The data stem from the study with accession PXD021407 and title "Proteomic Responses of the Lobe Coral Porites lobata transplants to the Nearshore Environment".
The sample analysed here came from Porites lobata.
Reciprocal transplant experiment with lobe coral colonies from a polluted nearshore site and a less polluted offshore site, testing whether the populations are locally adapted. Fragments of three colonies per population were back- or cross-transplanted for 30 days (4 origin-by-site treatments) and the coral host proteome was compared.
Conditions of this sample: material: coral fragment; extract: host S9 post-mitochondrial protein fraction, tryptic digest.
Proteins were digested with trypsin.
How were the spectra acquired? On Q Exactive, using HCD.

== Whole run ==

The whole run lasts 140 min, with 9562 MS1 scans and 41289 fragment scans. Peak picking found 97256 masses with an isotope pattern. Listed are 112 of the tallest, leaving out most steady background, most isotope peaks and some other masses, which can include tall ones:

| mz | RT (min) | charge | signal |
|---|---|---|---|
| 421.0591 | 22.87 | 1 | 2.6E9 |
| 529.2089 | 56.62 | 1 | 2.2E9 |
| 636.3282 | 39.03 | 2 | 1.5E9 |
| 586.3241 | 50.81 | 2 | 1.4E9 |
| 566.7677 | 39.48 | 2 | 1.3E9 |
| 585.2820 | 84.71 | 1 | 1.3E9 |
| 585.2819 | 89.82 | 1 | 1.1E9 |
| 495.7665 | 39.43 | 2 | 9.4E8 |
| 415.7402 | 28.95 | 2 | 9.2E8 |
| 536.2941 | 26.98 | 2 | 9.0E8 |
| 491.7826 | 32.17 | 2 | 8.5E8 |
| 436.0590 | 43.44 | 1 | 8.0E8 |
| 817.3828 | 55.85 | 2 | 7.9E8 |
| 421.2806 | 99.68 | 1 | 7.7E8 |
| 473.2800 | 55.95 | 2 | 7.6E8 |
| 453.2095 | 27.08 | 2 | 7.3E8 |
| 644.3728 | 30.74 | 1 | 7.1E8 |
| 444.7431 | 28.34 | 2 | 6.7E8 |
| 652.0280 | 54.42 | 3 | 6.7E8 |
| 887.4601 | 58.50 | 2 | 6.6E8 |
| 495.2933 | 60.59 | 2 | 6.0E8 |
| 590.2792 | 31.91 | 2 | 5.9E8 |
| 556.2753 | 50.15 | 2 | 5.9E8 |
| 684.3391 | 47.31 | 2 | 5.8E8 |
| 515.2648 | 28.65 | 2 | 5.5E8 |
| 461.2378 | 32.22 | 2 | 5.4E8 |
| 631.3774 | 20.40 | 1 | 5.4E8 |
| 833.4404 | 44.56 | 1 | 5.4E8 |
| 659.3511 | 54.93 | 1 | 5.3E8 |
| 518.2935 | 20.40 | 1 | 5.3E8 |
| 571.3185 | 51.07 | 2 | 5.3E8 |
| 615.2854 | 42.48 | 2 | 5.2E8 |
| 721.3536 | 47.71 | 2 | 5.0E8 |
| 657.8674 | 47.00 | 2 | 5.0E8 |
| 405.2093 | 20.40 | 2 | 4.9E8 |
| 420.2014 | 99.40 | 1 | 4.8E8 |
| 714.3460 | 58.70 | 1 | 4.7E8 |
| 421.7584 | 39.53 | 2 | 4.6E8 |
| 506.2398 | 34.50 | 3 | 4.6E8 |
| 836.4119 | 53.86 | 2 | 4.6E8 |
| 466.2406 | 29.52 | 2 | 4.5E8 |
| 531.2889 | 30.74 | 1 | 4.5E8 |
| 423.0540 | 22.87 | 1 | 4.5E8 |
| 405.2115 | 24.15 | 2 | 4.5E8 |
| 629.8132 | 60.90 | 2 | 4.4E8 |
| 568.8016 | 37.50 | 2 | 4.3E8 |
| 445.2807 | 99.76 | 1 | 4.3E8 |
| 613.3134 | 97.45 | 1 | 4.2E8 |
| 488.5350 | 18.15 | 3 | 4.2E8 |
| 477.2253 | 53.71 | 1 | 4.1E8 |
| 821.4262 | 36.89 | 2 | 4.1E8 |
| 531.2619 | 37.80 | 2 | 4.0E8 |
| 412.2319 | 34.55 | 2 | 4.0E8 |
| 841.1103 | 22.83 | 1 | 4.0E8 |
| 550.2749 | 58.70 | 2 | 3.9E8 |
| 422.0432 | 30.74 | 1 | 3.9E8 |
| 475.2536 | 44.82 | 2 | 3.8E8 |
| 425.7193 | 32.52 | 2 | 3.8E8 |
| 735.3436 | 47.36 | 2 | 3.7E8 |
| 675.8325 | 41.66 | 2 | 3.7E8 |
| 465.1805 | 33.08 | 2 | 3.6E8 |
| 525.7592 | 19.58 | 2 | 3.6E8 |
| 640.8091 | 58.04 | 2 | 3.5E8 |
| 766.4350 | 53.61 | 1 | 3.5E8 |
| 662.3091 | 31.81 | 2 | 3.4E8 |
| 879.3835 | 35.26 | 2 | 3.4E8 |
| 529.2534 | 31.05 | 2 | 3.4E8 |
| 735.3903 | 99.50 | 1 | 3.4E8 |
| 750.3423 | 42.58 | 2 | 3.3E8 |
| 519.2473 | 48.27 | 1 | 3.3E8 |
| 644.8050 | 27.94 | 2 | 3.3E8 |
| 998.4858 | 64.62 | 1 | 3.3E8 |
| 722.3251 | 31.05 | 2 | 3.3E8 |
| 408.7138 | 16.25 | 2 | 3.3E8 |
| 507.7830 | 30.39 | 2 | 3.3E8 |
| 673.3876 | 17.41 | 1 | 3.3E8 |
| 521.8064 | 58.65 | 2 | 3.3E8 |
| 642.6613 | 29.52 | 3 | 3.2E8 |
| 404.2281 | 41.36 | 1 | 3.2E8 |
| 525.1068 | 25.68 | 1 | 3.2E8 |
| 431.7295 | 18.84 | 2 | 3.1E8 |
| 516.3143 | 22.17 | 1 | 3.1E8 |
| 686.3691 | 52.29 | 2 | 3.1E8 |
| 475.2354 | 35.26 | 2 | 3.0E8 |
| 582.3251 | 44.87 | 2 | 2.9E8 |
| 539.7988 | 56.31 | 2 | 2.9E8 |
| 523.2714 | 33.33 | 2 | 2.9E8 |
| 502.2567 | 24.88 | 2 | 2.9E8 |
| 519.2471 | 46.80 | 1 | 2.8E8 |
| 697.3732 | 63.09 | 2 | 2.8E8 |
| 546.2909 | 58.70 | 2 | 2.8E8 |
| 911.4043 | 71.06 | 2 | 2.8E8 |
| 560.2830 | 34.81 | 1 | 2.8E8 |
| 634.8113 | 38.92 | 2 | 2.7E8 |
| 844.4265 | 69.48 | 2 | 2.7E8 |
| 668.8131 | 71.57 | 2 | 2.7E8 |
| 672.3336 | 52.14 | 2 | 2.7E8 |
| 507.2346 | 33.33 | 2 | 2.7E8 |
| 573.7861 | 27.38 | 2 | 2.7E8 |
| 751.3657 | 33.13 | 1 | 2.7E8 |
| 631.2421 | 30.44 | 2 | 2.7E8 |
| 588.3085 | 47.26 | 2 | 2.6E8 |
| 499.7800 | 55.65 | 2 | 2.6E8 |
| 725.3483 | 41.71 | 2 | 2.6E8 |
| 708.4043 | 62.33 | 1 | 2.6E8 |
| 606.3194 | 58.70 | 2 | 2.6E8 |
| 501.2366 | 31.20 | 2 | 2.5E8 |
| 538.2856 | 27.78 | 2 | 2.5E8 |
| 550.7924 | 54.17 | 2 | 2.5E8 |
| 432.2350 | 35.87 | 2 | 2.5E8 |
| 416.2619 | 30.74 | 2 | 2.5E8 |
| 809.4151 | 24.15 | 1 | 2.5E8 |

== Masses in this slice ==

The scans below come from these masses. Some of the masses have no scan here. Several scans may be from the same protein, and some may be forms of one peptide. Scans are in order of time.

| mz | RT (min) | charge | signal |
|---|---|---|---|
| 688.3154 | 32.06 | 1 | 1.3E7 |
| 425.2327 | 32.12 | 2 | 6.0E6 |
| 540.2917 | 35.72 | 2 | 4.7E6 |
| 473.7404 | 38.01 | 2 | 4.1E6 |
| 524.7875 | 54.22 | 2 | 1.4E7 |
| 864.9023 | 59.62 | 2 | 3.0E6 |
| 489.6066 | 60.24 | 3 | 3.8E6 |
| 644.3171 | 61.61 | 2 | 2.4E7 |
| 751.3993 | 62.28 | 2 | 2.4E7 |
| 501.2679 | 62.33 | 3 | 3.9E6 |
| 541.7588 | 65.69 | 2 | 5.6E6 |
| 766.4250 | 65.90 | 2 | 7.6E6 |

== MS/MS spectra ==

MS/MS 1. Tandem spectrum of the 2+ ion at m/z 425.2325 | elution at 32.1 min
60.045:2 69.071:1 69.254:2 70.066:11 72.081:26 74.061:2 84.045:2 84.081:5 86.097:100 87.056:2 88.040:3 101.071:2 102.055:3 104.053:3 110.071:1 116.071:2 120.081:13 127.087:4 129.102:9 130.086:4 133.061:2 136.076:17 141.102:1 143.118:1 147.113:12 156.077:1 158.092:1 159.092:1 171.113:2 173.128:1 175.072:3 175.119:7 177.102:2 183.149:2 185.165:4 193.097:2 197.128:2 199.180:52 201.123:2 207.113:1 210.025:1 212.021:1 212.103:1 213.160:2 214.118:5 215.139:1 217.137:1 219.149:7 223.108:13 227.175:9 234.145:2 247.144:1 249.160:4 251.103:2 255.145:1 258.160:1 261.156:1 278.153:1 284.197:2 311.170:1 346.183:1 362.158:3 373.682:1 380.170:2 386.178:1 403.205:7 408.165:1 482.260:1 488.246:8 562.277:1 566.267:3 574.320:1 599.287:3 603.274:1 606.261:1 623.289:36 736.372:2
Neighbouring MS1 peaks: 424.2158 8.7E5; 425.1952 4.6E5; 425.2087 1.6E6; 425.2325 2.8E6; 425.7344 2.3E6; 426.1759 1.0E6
Labelled peaks: {"175.119": "y1", "346.183": "y3", "403.205": "y4", "566.267": "y5", "623.289": "y6", "736.372": "y7", "227.175": "b2", "284.197": "b3", "158.092": "y1-NH3", "386.178": "y4-NH3", "606.261": "y6-NH3", "199.180": "a2", "143.118": "internal IG-CO", "171.113": "internal IG", "86.097": "immonium L/I", "87.056": "immonium N", "136.076": "immonium Y"}
Proposed peptide: LIGYGGNR
Estimated confidence: 99%

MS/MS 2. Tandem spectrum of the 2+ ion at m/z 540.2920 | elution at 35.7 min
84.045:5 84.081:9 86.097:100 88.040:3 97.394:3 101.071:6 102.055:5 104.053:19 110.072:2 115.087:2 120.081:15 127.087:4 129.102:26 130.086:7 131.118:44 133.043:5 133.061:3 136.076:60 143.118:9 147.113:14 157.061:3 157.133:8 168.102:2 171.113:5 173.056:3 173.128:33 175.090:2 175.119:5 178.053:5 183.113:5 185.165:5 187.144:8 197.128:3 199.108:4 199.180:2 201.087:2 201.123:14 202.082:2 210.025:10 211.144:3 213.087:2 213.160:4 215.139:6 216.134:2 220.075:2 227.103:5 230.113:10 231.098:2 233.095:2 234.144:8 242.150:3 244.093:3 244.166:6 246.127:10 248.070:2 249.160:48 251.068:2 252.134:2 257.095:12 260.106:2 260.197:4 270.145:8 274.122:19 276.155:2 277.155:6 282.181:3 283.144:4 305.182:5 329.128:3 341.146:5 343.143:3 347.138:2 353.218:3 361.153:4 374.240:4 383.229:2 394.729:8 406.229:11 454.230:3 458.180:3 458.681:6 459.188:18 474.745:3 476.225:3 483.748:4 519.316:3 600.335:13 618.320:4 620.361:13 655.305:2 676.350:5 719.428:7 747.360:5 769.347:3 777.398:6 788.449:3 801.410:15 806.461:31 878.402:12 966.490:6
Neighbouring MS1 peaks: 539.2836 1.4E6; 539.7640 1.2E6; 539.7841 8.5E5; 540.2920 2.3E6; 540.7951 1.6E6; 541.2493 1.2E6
Labelled peaks: {"147.113": "y1", "234.144": "y2", "305.182": "y3", "406.229": "y4", "519.316": "y5", "620.361": "y6", "719.428": "y7", "806.461": "y8", "966.490": "y9", "483.748": "y9++", "274.122": "b2", "361.153": "b3", "129.102": "y1-H2O", "130.086": "y1-NH3", "216.134": "y2-H2O", "788.449": "y8-H2O", "394.729": "y8-H2O++", "474.745": "y9-H2O++", "343.143": "b3-H2O", "246.127": "a2", "329.128": "internal C[+57.0215]SV-H2O", "347.138": "internal C[+57.0215]SV", "84.081": "immonium K-NH3", "86.097": "immonium L/I", "133.043": "immonium C(cam)"}
Proposed peptide: LC[+57.0215]SVTITASK
Estimated confidence: 99%

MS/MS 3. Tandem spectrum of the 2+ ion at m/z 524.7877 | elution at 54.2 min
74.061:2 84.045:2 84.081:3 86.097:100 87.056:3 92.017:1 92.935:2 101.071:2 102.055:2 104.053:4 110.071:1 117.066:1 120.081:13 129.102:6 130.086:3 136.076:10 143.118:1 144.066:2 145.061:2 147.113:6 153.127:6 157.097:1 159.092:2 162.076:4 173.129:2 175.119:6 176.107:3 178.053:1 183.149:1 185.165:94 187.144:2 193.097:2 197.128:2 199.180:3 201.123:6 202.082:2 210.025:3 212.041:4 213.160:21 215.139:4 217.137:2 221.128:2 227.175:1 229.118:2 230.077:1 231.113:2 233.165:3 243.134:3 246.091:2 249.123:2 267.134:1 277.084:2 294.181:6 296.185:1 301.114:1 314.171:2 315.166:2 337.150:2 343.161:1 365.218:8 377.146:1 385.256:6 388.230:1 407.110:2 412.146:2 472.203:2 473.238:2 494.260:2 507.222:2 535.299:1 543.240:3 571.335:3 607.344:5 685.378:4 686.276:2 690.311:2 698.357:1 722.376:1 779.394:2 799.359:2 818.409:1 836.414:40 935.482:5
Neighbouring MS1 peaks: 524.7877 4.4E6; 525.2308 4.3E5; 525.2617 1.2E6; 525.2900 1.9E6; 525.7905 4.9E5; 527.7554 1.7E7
Labelled peaks: {"147.113": "y1", "294.181": "y2", "365.218": "y3", "494.260": "y4", "607.344": "y5", "722.376": "y6", "779.394": "y7", "836.414": "y8", "935.482": "y9", "213.160": "b2", "129.102": "y1-H2O", "130.086": "y1-NH3", "818.409": "y8-H2O", "185.165": "a2", "157.097": "internal VG", "201.123": "internal DL-CO", "215.139": "internal LE-CO", "229.118": "internal DL", "230.077": "internal GGD", "243.134": "internal LE", "314.171": "internal LEA", "343.161": "internal GGDL", "84.045": "immonium E-H2O", "84.081": "immonium K-NH3", "86.097": "immonium L/I", "102.055": "immonium E", "120.081": "immonium F"}
Proposed peptide: LVGGDLEAFK
Estimated confidence: 99%

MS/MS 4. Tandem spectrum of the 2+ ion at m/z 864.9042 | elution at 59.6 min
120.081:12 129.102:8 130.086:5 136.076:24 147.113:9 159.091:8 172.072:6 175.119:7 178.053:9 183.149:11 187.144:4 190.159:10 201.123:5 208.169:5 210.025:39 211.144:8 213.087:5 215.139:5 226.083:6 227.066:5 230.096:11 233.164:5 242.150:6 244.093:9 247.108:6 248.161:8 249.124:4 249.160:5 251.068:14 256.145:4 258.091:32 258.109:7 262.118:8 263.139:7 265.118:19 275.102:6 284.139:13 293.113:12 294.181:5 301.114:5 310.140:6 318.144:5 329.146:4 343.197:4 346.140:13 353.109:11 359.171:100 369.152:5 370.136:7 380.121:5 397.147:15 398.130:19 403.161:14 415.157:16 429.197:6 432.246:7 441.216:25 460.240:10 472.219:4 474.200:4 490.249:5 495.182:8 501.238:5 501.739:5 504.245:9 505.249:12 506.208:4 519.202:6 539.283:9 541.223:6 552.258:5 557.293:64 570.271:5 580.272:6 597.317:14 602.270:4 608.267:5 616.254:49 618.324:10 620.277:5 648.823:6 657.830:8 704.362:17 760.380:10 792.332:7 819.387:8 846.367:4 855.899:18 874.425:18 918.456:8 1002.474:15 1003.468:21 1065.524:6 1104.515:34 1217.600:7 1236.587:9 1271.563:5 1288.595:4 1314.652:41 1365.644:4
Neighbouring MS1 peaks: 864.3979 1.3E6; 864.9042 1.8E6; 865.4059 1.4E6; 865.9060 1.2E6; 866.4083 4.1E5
Labelled peaks: {"147.113": "y1", "248.161": "y2", "460.240": "y4", "557.293": "y5", "704.362": "y6", "819.387": "y7", "918.456": "y8", "1065.524": "y9", "1236.587": "y11", "293.113": "b2", "129.102": "y1-H2O", "130.086": "y1-NH3", "539.283": "y5-H2O", "275.102": "b2-H2O", "346.140": "b3-H2O", "403.161": "b4-H2O", "474.200": "b5-H2O", "792.332": "b8-H2O", "265.118": "a2", "310.140": "internal PPD", "120.081": "immonium F", "136.076": "immonium Y"}
Proposed peptide: EYAGAGNFVDFPPDTK picked at isotope +1
Estimated confidence: 99%

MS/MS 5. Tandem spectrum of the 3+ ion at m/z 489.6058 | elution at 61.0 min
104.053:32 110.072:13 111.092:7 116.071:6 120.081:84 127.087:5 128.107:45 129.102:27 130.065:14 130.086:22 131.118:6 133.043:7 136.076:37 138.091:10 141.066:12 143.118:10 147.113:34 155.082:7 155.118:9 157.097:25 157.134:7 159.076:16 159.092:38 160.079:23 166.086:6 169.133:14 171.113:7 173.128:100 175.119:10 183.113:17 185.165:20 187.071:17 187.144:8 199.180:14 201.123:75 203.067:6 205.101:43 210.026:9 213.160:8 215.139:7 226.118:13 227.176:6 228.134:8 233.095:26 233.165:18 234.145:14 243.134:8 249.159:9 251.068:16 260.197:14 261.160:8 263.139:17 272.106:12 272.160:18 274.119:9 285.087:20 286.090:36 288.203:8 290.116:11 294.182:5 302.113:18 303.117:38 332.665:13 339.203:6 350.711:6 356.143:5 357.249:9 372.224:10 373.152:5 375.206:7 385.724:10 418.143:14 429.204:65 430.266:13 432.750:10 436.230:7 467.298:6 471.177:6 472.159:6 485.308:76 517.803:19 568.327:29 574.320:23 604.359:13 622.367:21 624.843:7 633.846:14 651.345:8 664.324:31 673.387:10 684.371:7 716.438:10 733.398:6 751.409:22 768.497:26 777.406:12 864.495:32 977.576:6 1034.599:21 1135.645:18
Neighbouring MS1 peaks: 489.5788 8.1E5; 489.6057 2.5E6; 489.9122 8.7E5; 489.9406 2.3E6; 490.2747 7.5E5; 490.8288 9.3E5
Labelled peaks: {"147.113": "y1", "260.197": "y2", "485.308": "y4", "622.367": "y5", "751.409": "y6", "864.495": "y7", "432.750": "y7++", "977.576": "y8", "1034.599": "y9", "517.803": "y9++", "1135.645": "y10", "568.327": "y10++", "633.846": "y11++", "684.371": "y12++", "201.123": "b2", "129.102": "y1-H2O", "130.086": "y1-NH3", "467.298": "y4-H2O", "733.398": "y6-H2O", "624.843": "y11-H2O++", "183.113": "b2-H2O", "173.128": "a2", "272.106": "internal MTG-H2O", "272.160": "internal TGL", "290.116": "internal MTG", "339.203": "internal PQL", "104.053": "immonium M", "110.072": "immonium H"}
Proposed peptide: VTMTGLLEHPQLK
Estimated confidence: 99%

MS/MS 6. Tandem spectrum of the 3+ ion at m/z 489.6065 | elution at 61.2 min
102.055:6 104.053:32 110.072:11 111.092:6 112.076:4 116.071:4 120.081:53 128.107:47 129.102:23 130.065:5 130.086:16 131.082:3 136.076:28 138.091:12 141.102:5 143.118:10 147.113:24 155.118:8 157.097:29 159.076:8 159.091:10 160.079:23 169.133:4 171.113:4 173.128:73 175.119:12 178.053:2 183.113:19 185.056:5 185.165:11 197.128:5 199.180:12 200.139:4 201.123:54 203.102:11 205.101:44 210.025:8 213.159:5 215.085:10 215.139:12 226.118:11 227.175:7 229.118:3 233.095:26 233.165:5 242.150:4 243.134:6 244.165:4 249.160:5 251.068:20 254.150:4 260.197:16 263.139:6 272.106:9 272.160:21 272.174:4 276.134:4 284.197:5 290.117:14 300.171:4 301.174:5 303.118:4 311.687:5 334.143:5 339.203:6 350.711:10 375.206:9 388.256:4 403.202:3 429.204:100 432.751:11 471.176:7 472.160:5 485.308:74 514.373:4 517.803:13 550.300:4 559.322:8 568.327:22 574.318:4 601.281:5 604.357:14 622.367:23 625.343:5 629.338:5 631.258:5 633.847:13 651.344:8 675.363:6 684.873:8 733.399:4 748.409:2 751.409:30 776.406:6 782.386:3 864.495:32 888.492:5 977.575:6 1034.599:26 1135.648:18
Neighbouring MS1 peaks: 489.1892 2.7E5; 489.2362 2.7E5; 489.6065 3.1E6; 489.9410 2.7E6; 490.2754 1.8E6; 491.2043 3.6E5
The same precursor as scan 5 and at about the same time. Shared peaks include that scan's y7, y7++, y8, y9, y9++, y10, y10++ and y11++.
Labelled peaks: {"147.113": "y1", "260.197": "y2", "388.256": "y3", "485.308": "y4", "622.367": "y5", "311.687": "y5++", "751.409": "y6", "864.495": "y7", "432.751": "y7++", "977.575": "y8", "1034.599": "y9", "517.803": "y9++", "1135.648": "y10", "568.327": "y10++", "633.847": "y11++", "201.123": "b2", "129.102": "y1-H2O", "130.086": "y1-NH3", "733.399": "y6-H2O", "559.322": "y10-H2O++", "675.363": "y12-H2O++", "183.113": "b2-H2O", "173.128": "a2", "254.150": "internal TGL-H2O", "272.106": "internal MTG-H2O", "272.160": "internal TGL", "284.197": "internal GLL", "290.117": "internal MTG", "334.143": "internal TMT", "339.203": "internal PQL", "403.202": "internal MTGL", "102.055": "immonium E", "104.053": "immonium M", "110.072": "immonium H"}
Proposed peptide: VTMTGLLEHPQLK
Estimated confidence: 99%

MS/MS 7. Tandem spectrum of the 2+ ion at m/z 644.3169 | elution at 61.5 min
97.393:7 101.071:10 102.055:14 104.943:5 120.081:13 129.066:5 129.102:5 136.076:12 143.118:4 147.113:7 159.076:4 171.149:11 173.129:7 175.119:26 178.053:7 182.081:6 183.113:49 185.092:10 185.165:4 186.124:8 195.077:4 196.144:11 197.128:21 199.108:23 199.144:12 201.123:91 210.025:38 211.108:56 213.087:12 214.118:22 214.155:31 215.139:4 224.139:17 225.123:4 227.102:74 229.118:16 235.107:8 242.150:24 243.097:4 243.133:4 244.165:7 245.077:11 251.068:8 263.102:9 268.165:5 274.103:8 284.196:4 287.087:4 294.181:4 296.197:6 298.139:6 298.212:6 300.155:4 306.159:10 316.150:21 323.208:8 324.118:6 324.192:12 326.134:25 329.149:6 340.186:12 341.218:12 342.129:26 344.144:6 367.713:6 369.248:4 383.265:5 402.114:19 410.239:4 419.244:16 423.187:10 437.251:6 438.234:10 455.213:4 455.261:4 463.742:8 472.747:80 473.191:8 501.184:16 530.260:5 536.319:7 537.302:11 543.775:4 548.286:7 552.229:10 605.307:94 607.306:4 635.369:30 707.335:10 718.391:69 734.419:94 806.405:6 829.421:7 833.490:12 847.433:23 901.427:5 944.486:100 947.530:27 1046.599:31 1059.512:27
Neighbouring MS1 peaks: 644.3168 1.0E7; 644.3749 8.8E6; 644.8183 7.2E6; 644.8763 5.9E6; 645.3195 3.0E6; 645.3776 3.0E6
Labelled peaks: {"175.119": "y1", "306.159": "y2", "419.244": "y3", "548.286": "y4", "605.307": "y5", "718.391": "y6", "847.433": "y7", "944.486": "y8", "472.747": "y8++", "1059.512": "y9", "530.260": "y9++", "229.118": "b2", "344.144": "b3", "829.421": "y7-H2O", "463.742": "y8-H2O++", "211.108": "b2-H2O", "326.134": "b3-H2O", "423.187": "b4-H2O", "552.229": "b5-H2O", "102.055": "a1", "201.123": "a2", "316.150": "a3", "185.092": "internal DP-CO", "199.108": "internal PE-CO", "213.087": "internal DP", "215.139": "internal EL-CO", "225.123": "internal EL-H2O", "227.102": "internal PE", "243.133": "internal EL", "300.155": "internal ELG", "324.118": "internal DPE-H2O", "340.186": "internal PEL", "342.129": "internal DPE", "455.213": "internal DPEL"}
Proposed peptide: EVDPELGELMR
Estimated confidence: 99%

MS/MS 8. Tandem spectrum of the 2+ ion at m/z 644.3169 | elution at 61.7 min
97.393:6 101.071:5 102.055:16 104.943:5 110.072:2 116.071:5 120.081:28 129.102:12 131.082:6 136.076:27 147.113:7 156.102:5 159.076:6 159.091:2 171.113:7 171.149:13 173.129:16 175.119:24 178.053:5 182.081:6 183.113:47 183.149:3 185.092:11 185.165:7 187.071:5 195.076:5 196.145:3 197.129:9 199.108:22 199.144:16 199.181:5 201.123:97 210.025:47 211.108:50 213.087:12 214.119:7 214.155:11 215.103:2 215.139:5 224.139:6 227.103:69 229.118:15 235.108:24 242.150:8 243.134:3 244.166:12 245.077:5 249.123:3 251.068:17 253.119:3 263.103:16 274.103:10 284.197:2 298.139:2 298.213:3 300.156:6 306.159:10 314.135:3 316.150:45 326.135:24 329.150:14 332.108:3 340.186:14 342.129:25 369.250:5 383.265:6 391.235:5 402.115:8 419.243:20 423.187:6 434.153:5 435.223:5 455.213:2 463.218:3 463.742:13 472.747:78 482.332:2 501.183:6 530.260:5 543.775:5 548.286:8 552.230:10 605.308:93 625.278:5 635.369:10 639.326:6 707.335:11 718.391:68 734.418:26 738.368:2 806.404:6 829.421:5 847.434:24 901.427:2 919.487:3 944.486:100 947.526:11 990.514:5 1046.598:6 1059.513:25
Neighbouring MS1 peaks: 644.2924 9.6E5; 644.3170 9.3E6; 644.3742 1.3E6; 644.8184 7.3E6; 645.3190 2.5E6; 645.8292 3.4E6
The same precursor as scan 7 and at about the same time. Recurring here: that scan's y4, y5, y6, y7, y8, y8++, y9 and y9++.
Labelled peaks: {"175.119": "y1", "306.159": "y2", "419.243": "y3", "548.286": "y4", "605.308": "y5", "718.391": "y6", "847.434": "y7", "944.486": "y8", "472.747": "y8++", "1059.513": "y9", "530.260": "y9++", "229.118": "b2", "829.421": "y7-H2O", "463.742": "y8-H2O++", "211.108": "b2-H2O", "326.135": "b3-H2O", "423.187": "b4-H2O", "552.230": "b5-H2O", "102.055": "a1", "201.123": "a2", "316.150": "a3", "159.076": "internal GE-CO", "171.113": "internal LG", "185.092": "internal DP-CO", "187.071": "internal GE", "199.108": "internal PE-CO", "213.087": "internal DP", "215.103": "internal VD", "215.139": "internal EL-CO", "227.103": "internal PE", "243.134": "internal EL", "300.156": "internal ELG", "340.186": "internal PEL", "342.129": "internal DPE", "455.213": "internal DPEL"}
Proposed peptide: EVDPELGELMR
Estimated confidence: 99%

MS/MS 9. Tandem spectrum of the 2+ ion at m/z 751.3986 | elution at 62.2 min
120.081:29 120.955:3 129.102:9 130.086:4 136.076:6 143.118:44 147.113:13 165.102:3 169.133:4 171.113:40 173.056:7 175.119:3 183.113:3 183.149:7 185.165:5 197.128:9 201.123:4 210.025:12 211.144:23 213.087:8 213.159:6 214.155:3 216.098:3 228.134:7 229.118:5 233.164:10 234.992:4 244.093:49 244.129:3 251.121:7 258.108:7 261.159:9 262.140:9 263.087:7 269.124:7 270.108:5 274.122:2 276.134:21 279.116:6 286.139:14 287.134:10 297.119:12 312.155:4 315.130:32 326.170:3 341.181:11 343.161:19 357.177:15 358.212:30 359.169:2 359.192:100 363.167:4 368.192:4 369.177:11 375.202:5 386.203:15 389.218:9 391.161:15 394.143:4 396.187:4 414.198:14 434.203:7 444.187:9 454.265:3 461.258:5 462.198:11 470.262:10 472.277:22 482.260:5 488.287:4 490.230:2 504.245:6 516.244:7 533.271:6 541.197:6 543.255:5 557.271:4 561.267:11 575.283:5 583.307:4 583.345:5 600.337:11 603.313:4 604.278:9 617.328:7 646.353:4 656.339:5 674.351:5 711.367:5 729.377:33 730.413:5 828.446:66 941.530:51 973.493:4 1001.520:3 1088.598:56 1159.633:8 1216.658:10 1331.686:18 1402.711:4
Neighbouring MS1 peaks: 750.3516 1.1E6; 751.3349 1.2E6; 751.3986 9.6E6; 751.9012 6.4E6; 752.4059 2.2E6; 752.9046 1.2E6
Labelled peaks: {"147.113": "y1", "262.140": "y2", "359.192": "y3", "472.277": "y4", "600.337": "y5", "729.377": "y6", "828.446": "y7", "941.530": "y8", "1088.598": "y9", "1159.633": "y10", "1216.658": "y11", "1331.686": "y12", "1402.711": "y13", "171.113": "b2", "286.139": "b3", "343.161": "b4", "414.198": "b5", "561.267": "b6", "674.351": "b7", "129.102": "y1-H2O", "130.086": "y1-NH3", "244.129": "y2-H2O", "341.181": "y3-H2O", "454.265": "y4-H2O", "583.307": "y5-NH3", "711.367": "y6-H2O", "396.187": "b5-H2O", "543.255": "b6-H2O", "656.339": "b7-H2O", "143.118": "a2", "386.203": "a5", "533.271": "a6", "646.353": "a7", "173.056": "internal DG", "183.149": "internal LP-CO", "185.165": "internal IV-CO", "201.123": "internal VE-CO", "211.144": "internal LP", "213.087": "internal PD", "213.159": "internal IV", "229.118": "internal VE", "233.164": "internal FI-CO", "244.093": "internal ADG", "258.108": "internal EQ", "261.159": "internal FI", "276.134": "internal GAF", "315.130": "internal ADGA", "326.170": "internal LPD", "357.177": "internal VEQ", "389.218": "internal GAFI", "391.161": "internal DGAF", "470.262": "internal IVEQ", "120.081": "immonium F"}
Proposed peptide: VADGAFIVEQLPDK
Estimated confidence: 99%

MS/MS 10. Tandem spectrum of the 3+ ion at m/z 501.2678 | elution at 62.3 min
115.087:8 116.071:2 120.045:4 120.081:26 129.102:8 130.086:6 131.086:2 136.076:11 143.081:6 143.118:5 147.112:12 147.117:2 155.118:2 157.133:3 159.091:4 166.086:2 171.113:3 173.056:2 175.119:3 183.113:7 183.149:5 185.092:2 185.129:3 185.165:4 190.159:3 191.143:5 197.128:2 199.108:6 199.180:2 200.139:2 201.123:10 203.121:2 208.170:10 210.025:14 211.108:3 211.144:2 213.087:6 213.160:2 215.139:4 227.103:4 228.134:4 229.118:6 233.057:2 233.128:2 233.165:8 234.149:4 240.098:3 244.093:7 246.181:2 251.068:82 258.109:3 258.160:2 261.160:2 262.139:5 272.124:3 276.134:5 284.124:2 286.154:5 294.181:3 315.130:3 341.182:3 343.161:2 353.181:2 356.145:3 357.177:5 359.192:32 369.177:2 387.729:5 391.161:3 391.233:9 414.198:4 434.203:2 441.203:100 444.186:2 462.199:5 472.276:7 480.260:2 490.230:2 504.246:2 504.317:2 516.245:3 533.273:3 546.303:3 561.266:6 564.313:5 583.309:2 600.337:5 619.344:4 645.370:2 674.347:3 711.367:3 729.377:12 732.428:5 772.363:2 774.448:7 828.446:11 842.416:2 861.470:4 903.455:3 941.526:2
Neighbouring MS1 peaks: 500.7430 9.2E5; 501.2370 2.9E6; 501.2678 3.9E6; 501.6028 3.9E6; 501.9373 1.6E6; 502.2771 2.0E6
Same neutral mass as scan 9, in a different charge state and at about the same time. Recurring here: scan 9's y1, y2, y3, y4, y5, y6, y7 and y8.
Labelled peaks: {"147.112": "y1", "262.139": "y2", "359.192": "y3", "472.276": "y4", "600.337": "y5", "729.377": "y6", "828.446": "y7", "941.526": "y8", "171.113": "b2", "343.161": "b4", "414.198": "b5", "561.266": "b6", "674.347": "b7", "129.102": "y1-H2O", "130.086": "y1-NH3", "341.182": "y3-H2O", "583.309": "y5-NH3", "711.367": "y6-H2O", "143.118": "a2", "533.273": "a6", "244.093": "internal ADG", "276.134": "internal GAF", "315.130": "internal ADGA", "357.177": "internal VEQ", "391.161": "internal DGAF", "120.081": "immonium F"}
Proposed peptide: VADGAFIVEQLPDK
Estimated confidence: 99%

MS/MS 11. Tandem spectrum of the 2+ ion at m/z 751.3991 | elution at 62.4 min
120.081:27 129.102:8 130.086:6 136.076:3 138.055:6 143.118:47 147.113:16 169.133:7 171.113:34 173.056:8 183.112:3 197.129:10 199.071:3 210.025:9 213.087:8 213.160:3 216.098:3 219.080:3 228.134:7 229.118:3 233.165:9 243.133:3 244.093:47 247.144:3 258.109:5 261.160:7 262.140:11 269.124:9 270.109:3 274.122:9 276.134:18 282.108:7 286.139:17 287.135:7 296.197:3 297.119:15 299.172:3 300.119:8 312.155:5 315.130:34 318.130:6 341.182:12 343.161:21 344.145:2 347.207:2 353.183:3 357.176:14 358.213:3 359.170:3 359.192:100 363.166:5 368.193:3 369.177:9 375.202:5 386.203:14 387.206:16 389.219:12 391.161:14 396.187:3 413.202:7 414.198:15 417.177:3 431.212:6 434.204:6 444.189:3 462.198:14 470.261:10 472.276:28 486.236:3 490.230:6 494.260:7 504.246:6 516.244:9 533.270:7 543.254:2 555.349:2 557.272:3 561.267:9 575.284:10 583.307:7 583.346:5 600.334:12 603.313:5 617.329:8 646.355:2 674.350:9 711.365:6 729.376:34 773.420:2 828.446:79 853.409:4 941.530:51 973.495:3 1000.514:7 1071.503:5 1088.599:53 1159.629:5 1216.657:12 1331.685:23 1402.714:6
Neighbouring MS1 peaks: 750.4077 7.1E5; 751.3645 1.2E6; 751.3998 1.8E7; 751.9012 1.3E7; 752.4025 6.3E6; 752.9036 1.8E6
The same precursor as scan 9 and at about the same time. The peaks in common include that scan's y6, y7, y8, y9, y10, y11, y12 and y13.
Labelled peaks: {"147.113": "y1", "262.140": "y2", "359.192": "y3", "472.276": "y4", "600.334": "y5", "729.376": "y6", "828.446": "y7", "941.530": "y8", "1088.599": "y9", "1159.629": "y10", "1216.657": "y11", "1331.685": "y12", "1402.714": "y13", "171.113": "b2", "286.139": "b3", "343.161": "b4", "414.198": "b5", "561.267": "b6", "674.350": "b7", "773.420": "b8", "129.102": "y1-H2O", "130.086": "y1-NH3", "341.182": "y3-H2O", "583.307": "y5-NH3", "711.365": "y6-H2O", "396.187": "b5-H2O", "543.254": "b6-H2O", "143.118": "a2", "386.203": "a5", "533.270": "a6", "646.355": "a7", "173.056": "internal DG", "213.087": "internal PD", "213.160": "internal IV", "229.118": "internal VE", "233.165": "internal FI-CO", "244.093": "internal ADG", "258.109": "internal EQ", "261.160": "internal FI", "276.134": "internal GAF", "315.130": "internal ADGA", "357.176": "internal VEQ", "389.219": "internal GAFI", "391.161": "internal DGAF", "470.261": "internal IVEQ", "120.081": "immonium F"}
Proposed peptide: VADGAFIVEQLPDK
Estimated confidence: 99%

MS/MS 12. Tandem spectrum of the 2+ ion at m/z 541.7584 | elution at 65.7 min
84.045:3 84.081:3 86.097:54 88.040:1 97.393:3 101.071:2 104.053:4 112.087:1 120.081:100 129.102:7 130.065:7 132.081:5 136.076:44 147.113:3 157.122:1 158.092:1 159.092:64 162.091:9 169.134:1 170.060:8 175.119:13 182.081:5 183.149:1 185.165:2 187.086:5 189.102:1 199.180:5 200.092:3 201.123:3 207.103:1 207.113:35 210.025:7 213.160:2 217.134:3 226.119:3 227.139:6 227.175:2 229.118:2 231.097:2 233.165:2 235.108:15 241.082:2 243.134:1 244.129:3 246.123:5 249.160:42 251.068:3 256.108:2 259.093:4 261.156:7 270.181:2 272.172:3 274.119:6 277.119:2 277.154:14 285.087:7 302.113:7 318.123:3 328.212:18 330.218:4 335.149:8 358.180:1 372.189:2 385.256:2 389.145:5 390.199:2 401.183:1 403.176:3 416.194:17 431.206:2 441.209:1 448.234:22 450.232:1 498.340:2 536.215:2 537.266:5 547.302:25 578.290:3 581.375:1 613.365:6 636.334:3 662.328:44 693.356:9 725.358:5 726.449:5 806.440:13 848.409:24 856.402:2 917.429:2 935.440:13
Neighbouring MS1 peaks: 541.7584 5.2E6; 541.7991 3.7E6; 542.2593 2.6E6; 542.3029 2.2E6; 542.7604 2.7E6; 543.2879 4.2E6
Labelled peaks: {"175.119": "y1", "335.149": "y2", "448.234": "y3", "547.302": "y4", "662.328": "y5", "848.409": "y6", "935.440": "y7", "235.108": "b2", "536.215": "b4", "158.092": "y1-NH3", "318.123": "y2-NH3", "431.206": "y3-NH3", "416.194": "y6-NH3++", "917.429": "y7-H2O", "403.176": "b3-H2O", "207.113": "a2", "185.165": "internal VI-CO", "213.160": "internal VI", "246.123": "internal SW-CO", "256.108": "internal SW-H2O", "274.119": "internal SW", "302.113": "internal WD", "389.145": "internal SWD", "401.183": "internal WDV", "86.097": "immonium L/I", "88.040": "immonium D", "112.087": "immonium R-NH3", "120.081": "immonium F", "159.092": "immonium W"}
Proposed peptide: FSWDVIC[+57.0215]R
Estimated confidence: 99%
Likely co-fragmented peptide: EEVLDILPR (2+, m/z 542.31): b2 259.093, y2 272.172, y3 385.256, y4 498.340, y5 613.365, y6 726.449

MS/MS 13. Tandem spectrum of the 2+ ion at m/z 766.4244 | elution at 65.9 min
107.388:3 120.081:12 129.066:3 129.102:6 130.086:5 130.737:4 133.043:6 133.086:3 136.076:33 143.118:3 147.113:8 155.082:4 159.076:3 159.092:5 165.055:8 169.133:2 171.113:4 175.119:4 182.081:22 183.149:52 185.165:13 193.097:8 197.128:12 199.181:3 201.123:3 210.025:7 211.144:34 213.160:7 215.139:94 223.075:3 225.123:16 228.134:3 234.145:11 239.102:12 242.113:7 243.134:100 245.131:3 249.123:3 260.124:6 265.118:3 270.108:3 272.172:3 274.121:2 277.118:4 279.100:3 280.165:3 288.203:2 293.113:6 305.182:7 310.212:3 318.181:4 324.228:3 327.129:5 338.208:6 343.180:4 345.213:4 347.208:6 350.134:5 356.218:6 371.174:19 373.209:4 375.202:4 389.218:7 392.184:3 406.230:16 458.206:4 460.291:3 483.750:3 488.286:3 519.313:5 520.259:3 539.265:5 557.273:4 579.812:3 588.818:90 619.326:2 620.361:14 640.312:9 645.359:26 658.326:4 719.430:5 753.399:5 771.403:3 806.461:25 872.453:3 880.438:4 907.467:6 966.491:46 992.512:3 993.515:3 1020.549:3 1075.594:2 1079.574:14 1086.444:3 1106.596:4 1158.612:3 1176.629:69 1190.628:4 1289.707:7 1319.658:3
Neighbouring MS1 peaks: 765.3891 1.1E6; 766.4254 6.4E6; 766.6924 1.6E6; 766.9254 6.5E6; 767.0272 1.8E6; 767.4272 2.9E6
Relative to scan 2, this peptide measures about 452.26 Da heavier. The peaks in common include that scan's y3, y4, y5, y6, y7, y8, y9 and y9++.
Labelled peaks: {"147.113": "y1", "234.145": "y2", "305.182": "y3", "406.230": "y4", "519.313": "y5", "620.361": "y6", "719.430": "y7", "806.461": "y8", "966.491": "y9", "483.750": "y9++", "1079.574": "y10", "1176.629": "y11", "588.818": "y11++", "1289.707": "y12", "645.359": "y12++", "243.134": "b2", "356.218": "b3", "129.102": "y1-H2O", "130.086": "y1-NH3", "1158.612": "y11-H2O", "579.812": "y11-H2O++", "225.123": "b2-H2O", "338.208": "b3-H2O", "215.139": "a2", "159.076": "internal AS", "183.149": "internal LP-CO", "201.123": "internal VT", "211.144": "internal LP", "242.113": "internal TAS-H2O", "260.124": "internal TAS", "274.121": "internal LC[+57.0215]", "324.228": "internal ILP", "371.174": "internal PLC[+57.0215]", "373.209": "internal ITAS", "458.206": "internal PLC[+57.0215]S", "557.273": "internal PLC[+57.0215]SV", "658.326": "internal PLC[+57.0215]SVT", "133.043": "immonium C(cam)"}
Proposed peptide: EILPLC[+57.0215]SVTITASK
Estimated confidence: 99%

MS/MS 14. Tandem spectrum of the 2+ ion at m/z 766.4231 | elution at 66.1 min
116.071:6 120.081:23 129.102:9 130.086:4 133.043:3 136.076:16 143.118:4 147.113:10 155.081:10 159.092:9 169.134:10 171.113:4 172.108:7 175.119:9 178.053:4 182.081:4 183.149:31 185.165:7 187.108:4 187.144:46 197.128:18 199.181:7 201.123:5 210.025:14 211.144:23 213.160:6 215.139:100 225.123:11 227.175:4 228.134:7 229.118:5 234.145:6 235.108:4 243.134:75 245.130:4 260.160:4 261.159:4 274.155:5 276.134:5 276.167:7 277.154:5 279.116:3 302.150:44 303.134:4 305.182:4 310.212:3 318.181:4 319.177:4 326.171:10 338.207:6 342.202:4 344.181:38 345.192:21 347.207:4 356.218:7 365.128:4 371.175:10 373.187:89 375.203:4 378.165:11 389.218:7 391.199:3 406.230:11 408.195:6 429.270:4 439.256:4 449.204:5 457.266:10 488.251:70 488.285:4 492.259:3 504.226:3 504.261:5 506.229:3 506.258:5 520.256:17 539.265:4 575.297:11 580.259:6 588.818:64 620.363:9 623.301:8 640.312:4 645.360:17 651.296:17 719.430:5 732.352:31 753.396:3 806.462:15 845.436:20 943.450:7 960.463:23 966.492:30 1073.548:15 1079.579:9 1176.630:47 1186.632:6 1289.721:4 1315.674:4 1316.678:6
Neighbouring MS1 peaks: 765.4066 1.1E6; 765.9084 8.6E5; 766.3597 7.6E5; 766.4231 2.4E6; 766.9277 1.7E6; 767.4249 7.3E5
Same precursor as scan 13 and at about the same time. The peaks in common include that scan's y7, y8, y9, y10, y11, y11++, y12 and y12++.
Labelled peaks: {"147.113": "y1", "234.145": "y2", "305.182": "y3", "406.230": "y4", "620.363": "y6", "719.430": "y7", "806.462": "y8", "966.492": "y9", "1079.579": "y10", "1176.630": "y11", "588.818": "y11++", "1289.721": "y12", "645.360": "y12++", "243.134": "b2", "356.218": "b3", "129.102": "y1-H2O", "130.086": "y1-NH3", "225.123": "b2-H2O", "338.207": "b3-H2O", "215.139": "a2", "371.175": "internal PLC[+57.0215]", "133.043": "immonium C(cam)"}
Proposed peptide: EILPLC[+57.0215]SVTITASK
Estimated confidence: 99%

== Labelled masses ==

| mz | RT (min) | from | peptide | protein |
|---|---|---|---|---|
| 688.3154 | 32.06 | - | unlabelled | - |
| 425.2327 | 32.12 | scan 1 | LIGYGGNR | Glycosyl transferase family 1 domain-containing protein (A0ABN8N6B5) |
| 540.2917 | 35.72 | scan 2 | LC[+57.0215]SVTITASK | Glycosyl transferase family 1 domain-containing protein (A0ABN8N6B5) |
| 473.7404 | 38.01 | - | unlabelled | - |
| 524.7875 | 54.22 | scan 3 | LVGGDLEAFK | Glycosyl transferase family 1 domain-containing protein (A0ABN8N6B5) |
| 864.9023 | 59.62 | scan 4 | EYAGAGNFVDFPPDTK picked at isotope +1 | Glycosyl transferase family 1 domain-containing protein (A0ABN8N6B5) |
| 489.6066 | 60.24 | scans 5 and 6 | VTMTGLLEHPQLK | Glycosyl transferase family 1 domain-containing protein (A0ABN8N6B5) |
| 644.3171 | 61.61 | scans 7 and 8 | EVDPELGELMR | Glycosyl transferase family 1 domain-containing protein (A0ABN8N6B5) |
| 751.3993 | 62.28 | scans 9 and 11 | VADGAFIVEQLPDK | Glycosyl transferase family 1 domain-containing protein (A0ABN8N6B5) |
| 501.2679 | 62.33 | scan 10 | VADGAFIVEQLPDK | Glycosyl transferase family 1 domain-containing protein (A0ABN8N6B5) |
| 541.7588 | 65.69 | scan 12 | FSWDVIC[+57.0215]R | Glycosyl transferase family 1 domain-containing protein (A0ABN8N6B5) |
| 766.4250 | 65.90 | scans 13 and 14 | EILPLC[+57.0215]SVTITASK | Glycosyl transferase family 1 domain-containing protein (A0ABN8N6B5) |

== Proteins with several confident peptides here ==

- Scans 1, 2, 3, 4, 5, 6, 7, 8, 9, 10, 11, 12, 13 and 14: 9 peptides of Glycosyl transferase family 1 domain-containing protein (PLOB_00045706, A0ABN8N6B5). These scans cover residues 336-343, 353-378, 389-415, 451-461, 472-485 and 519-526 of its 530 residues.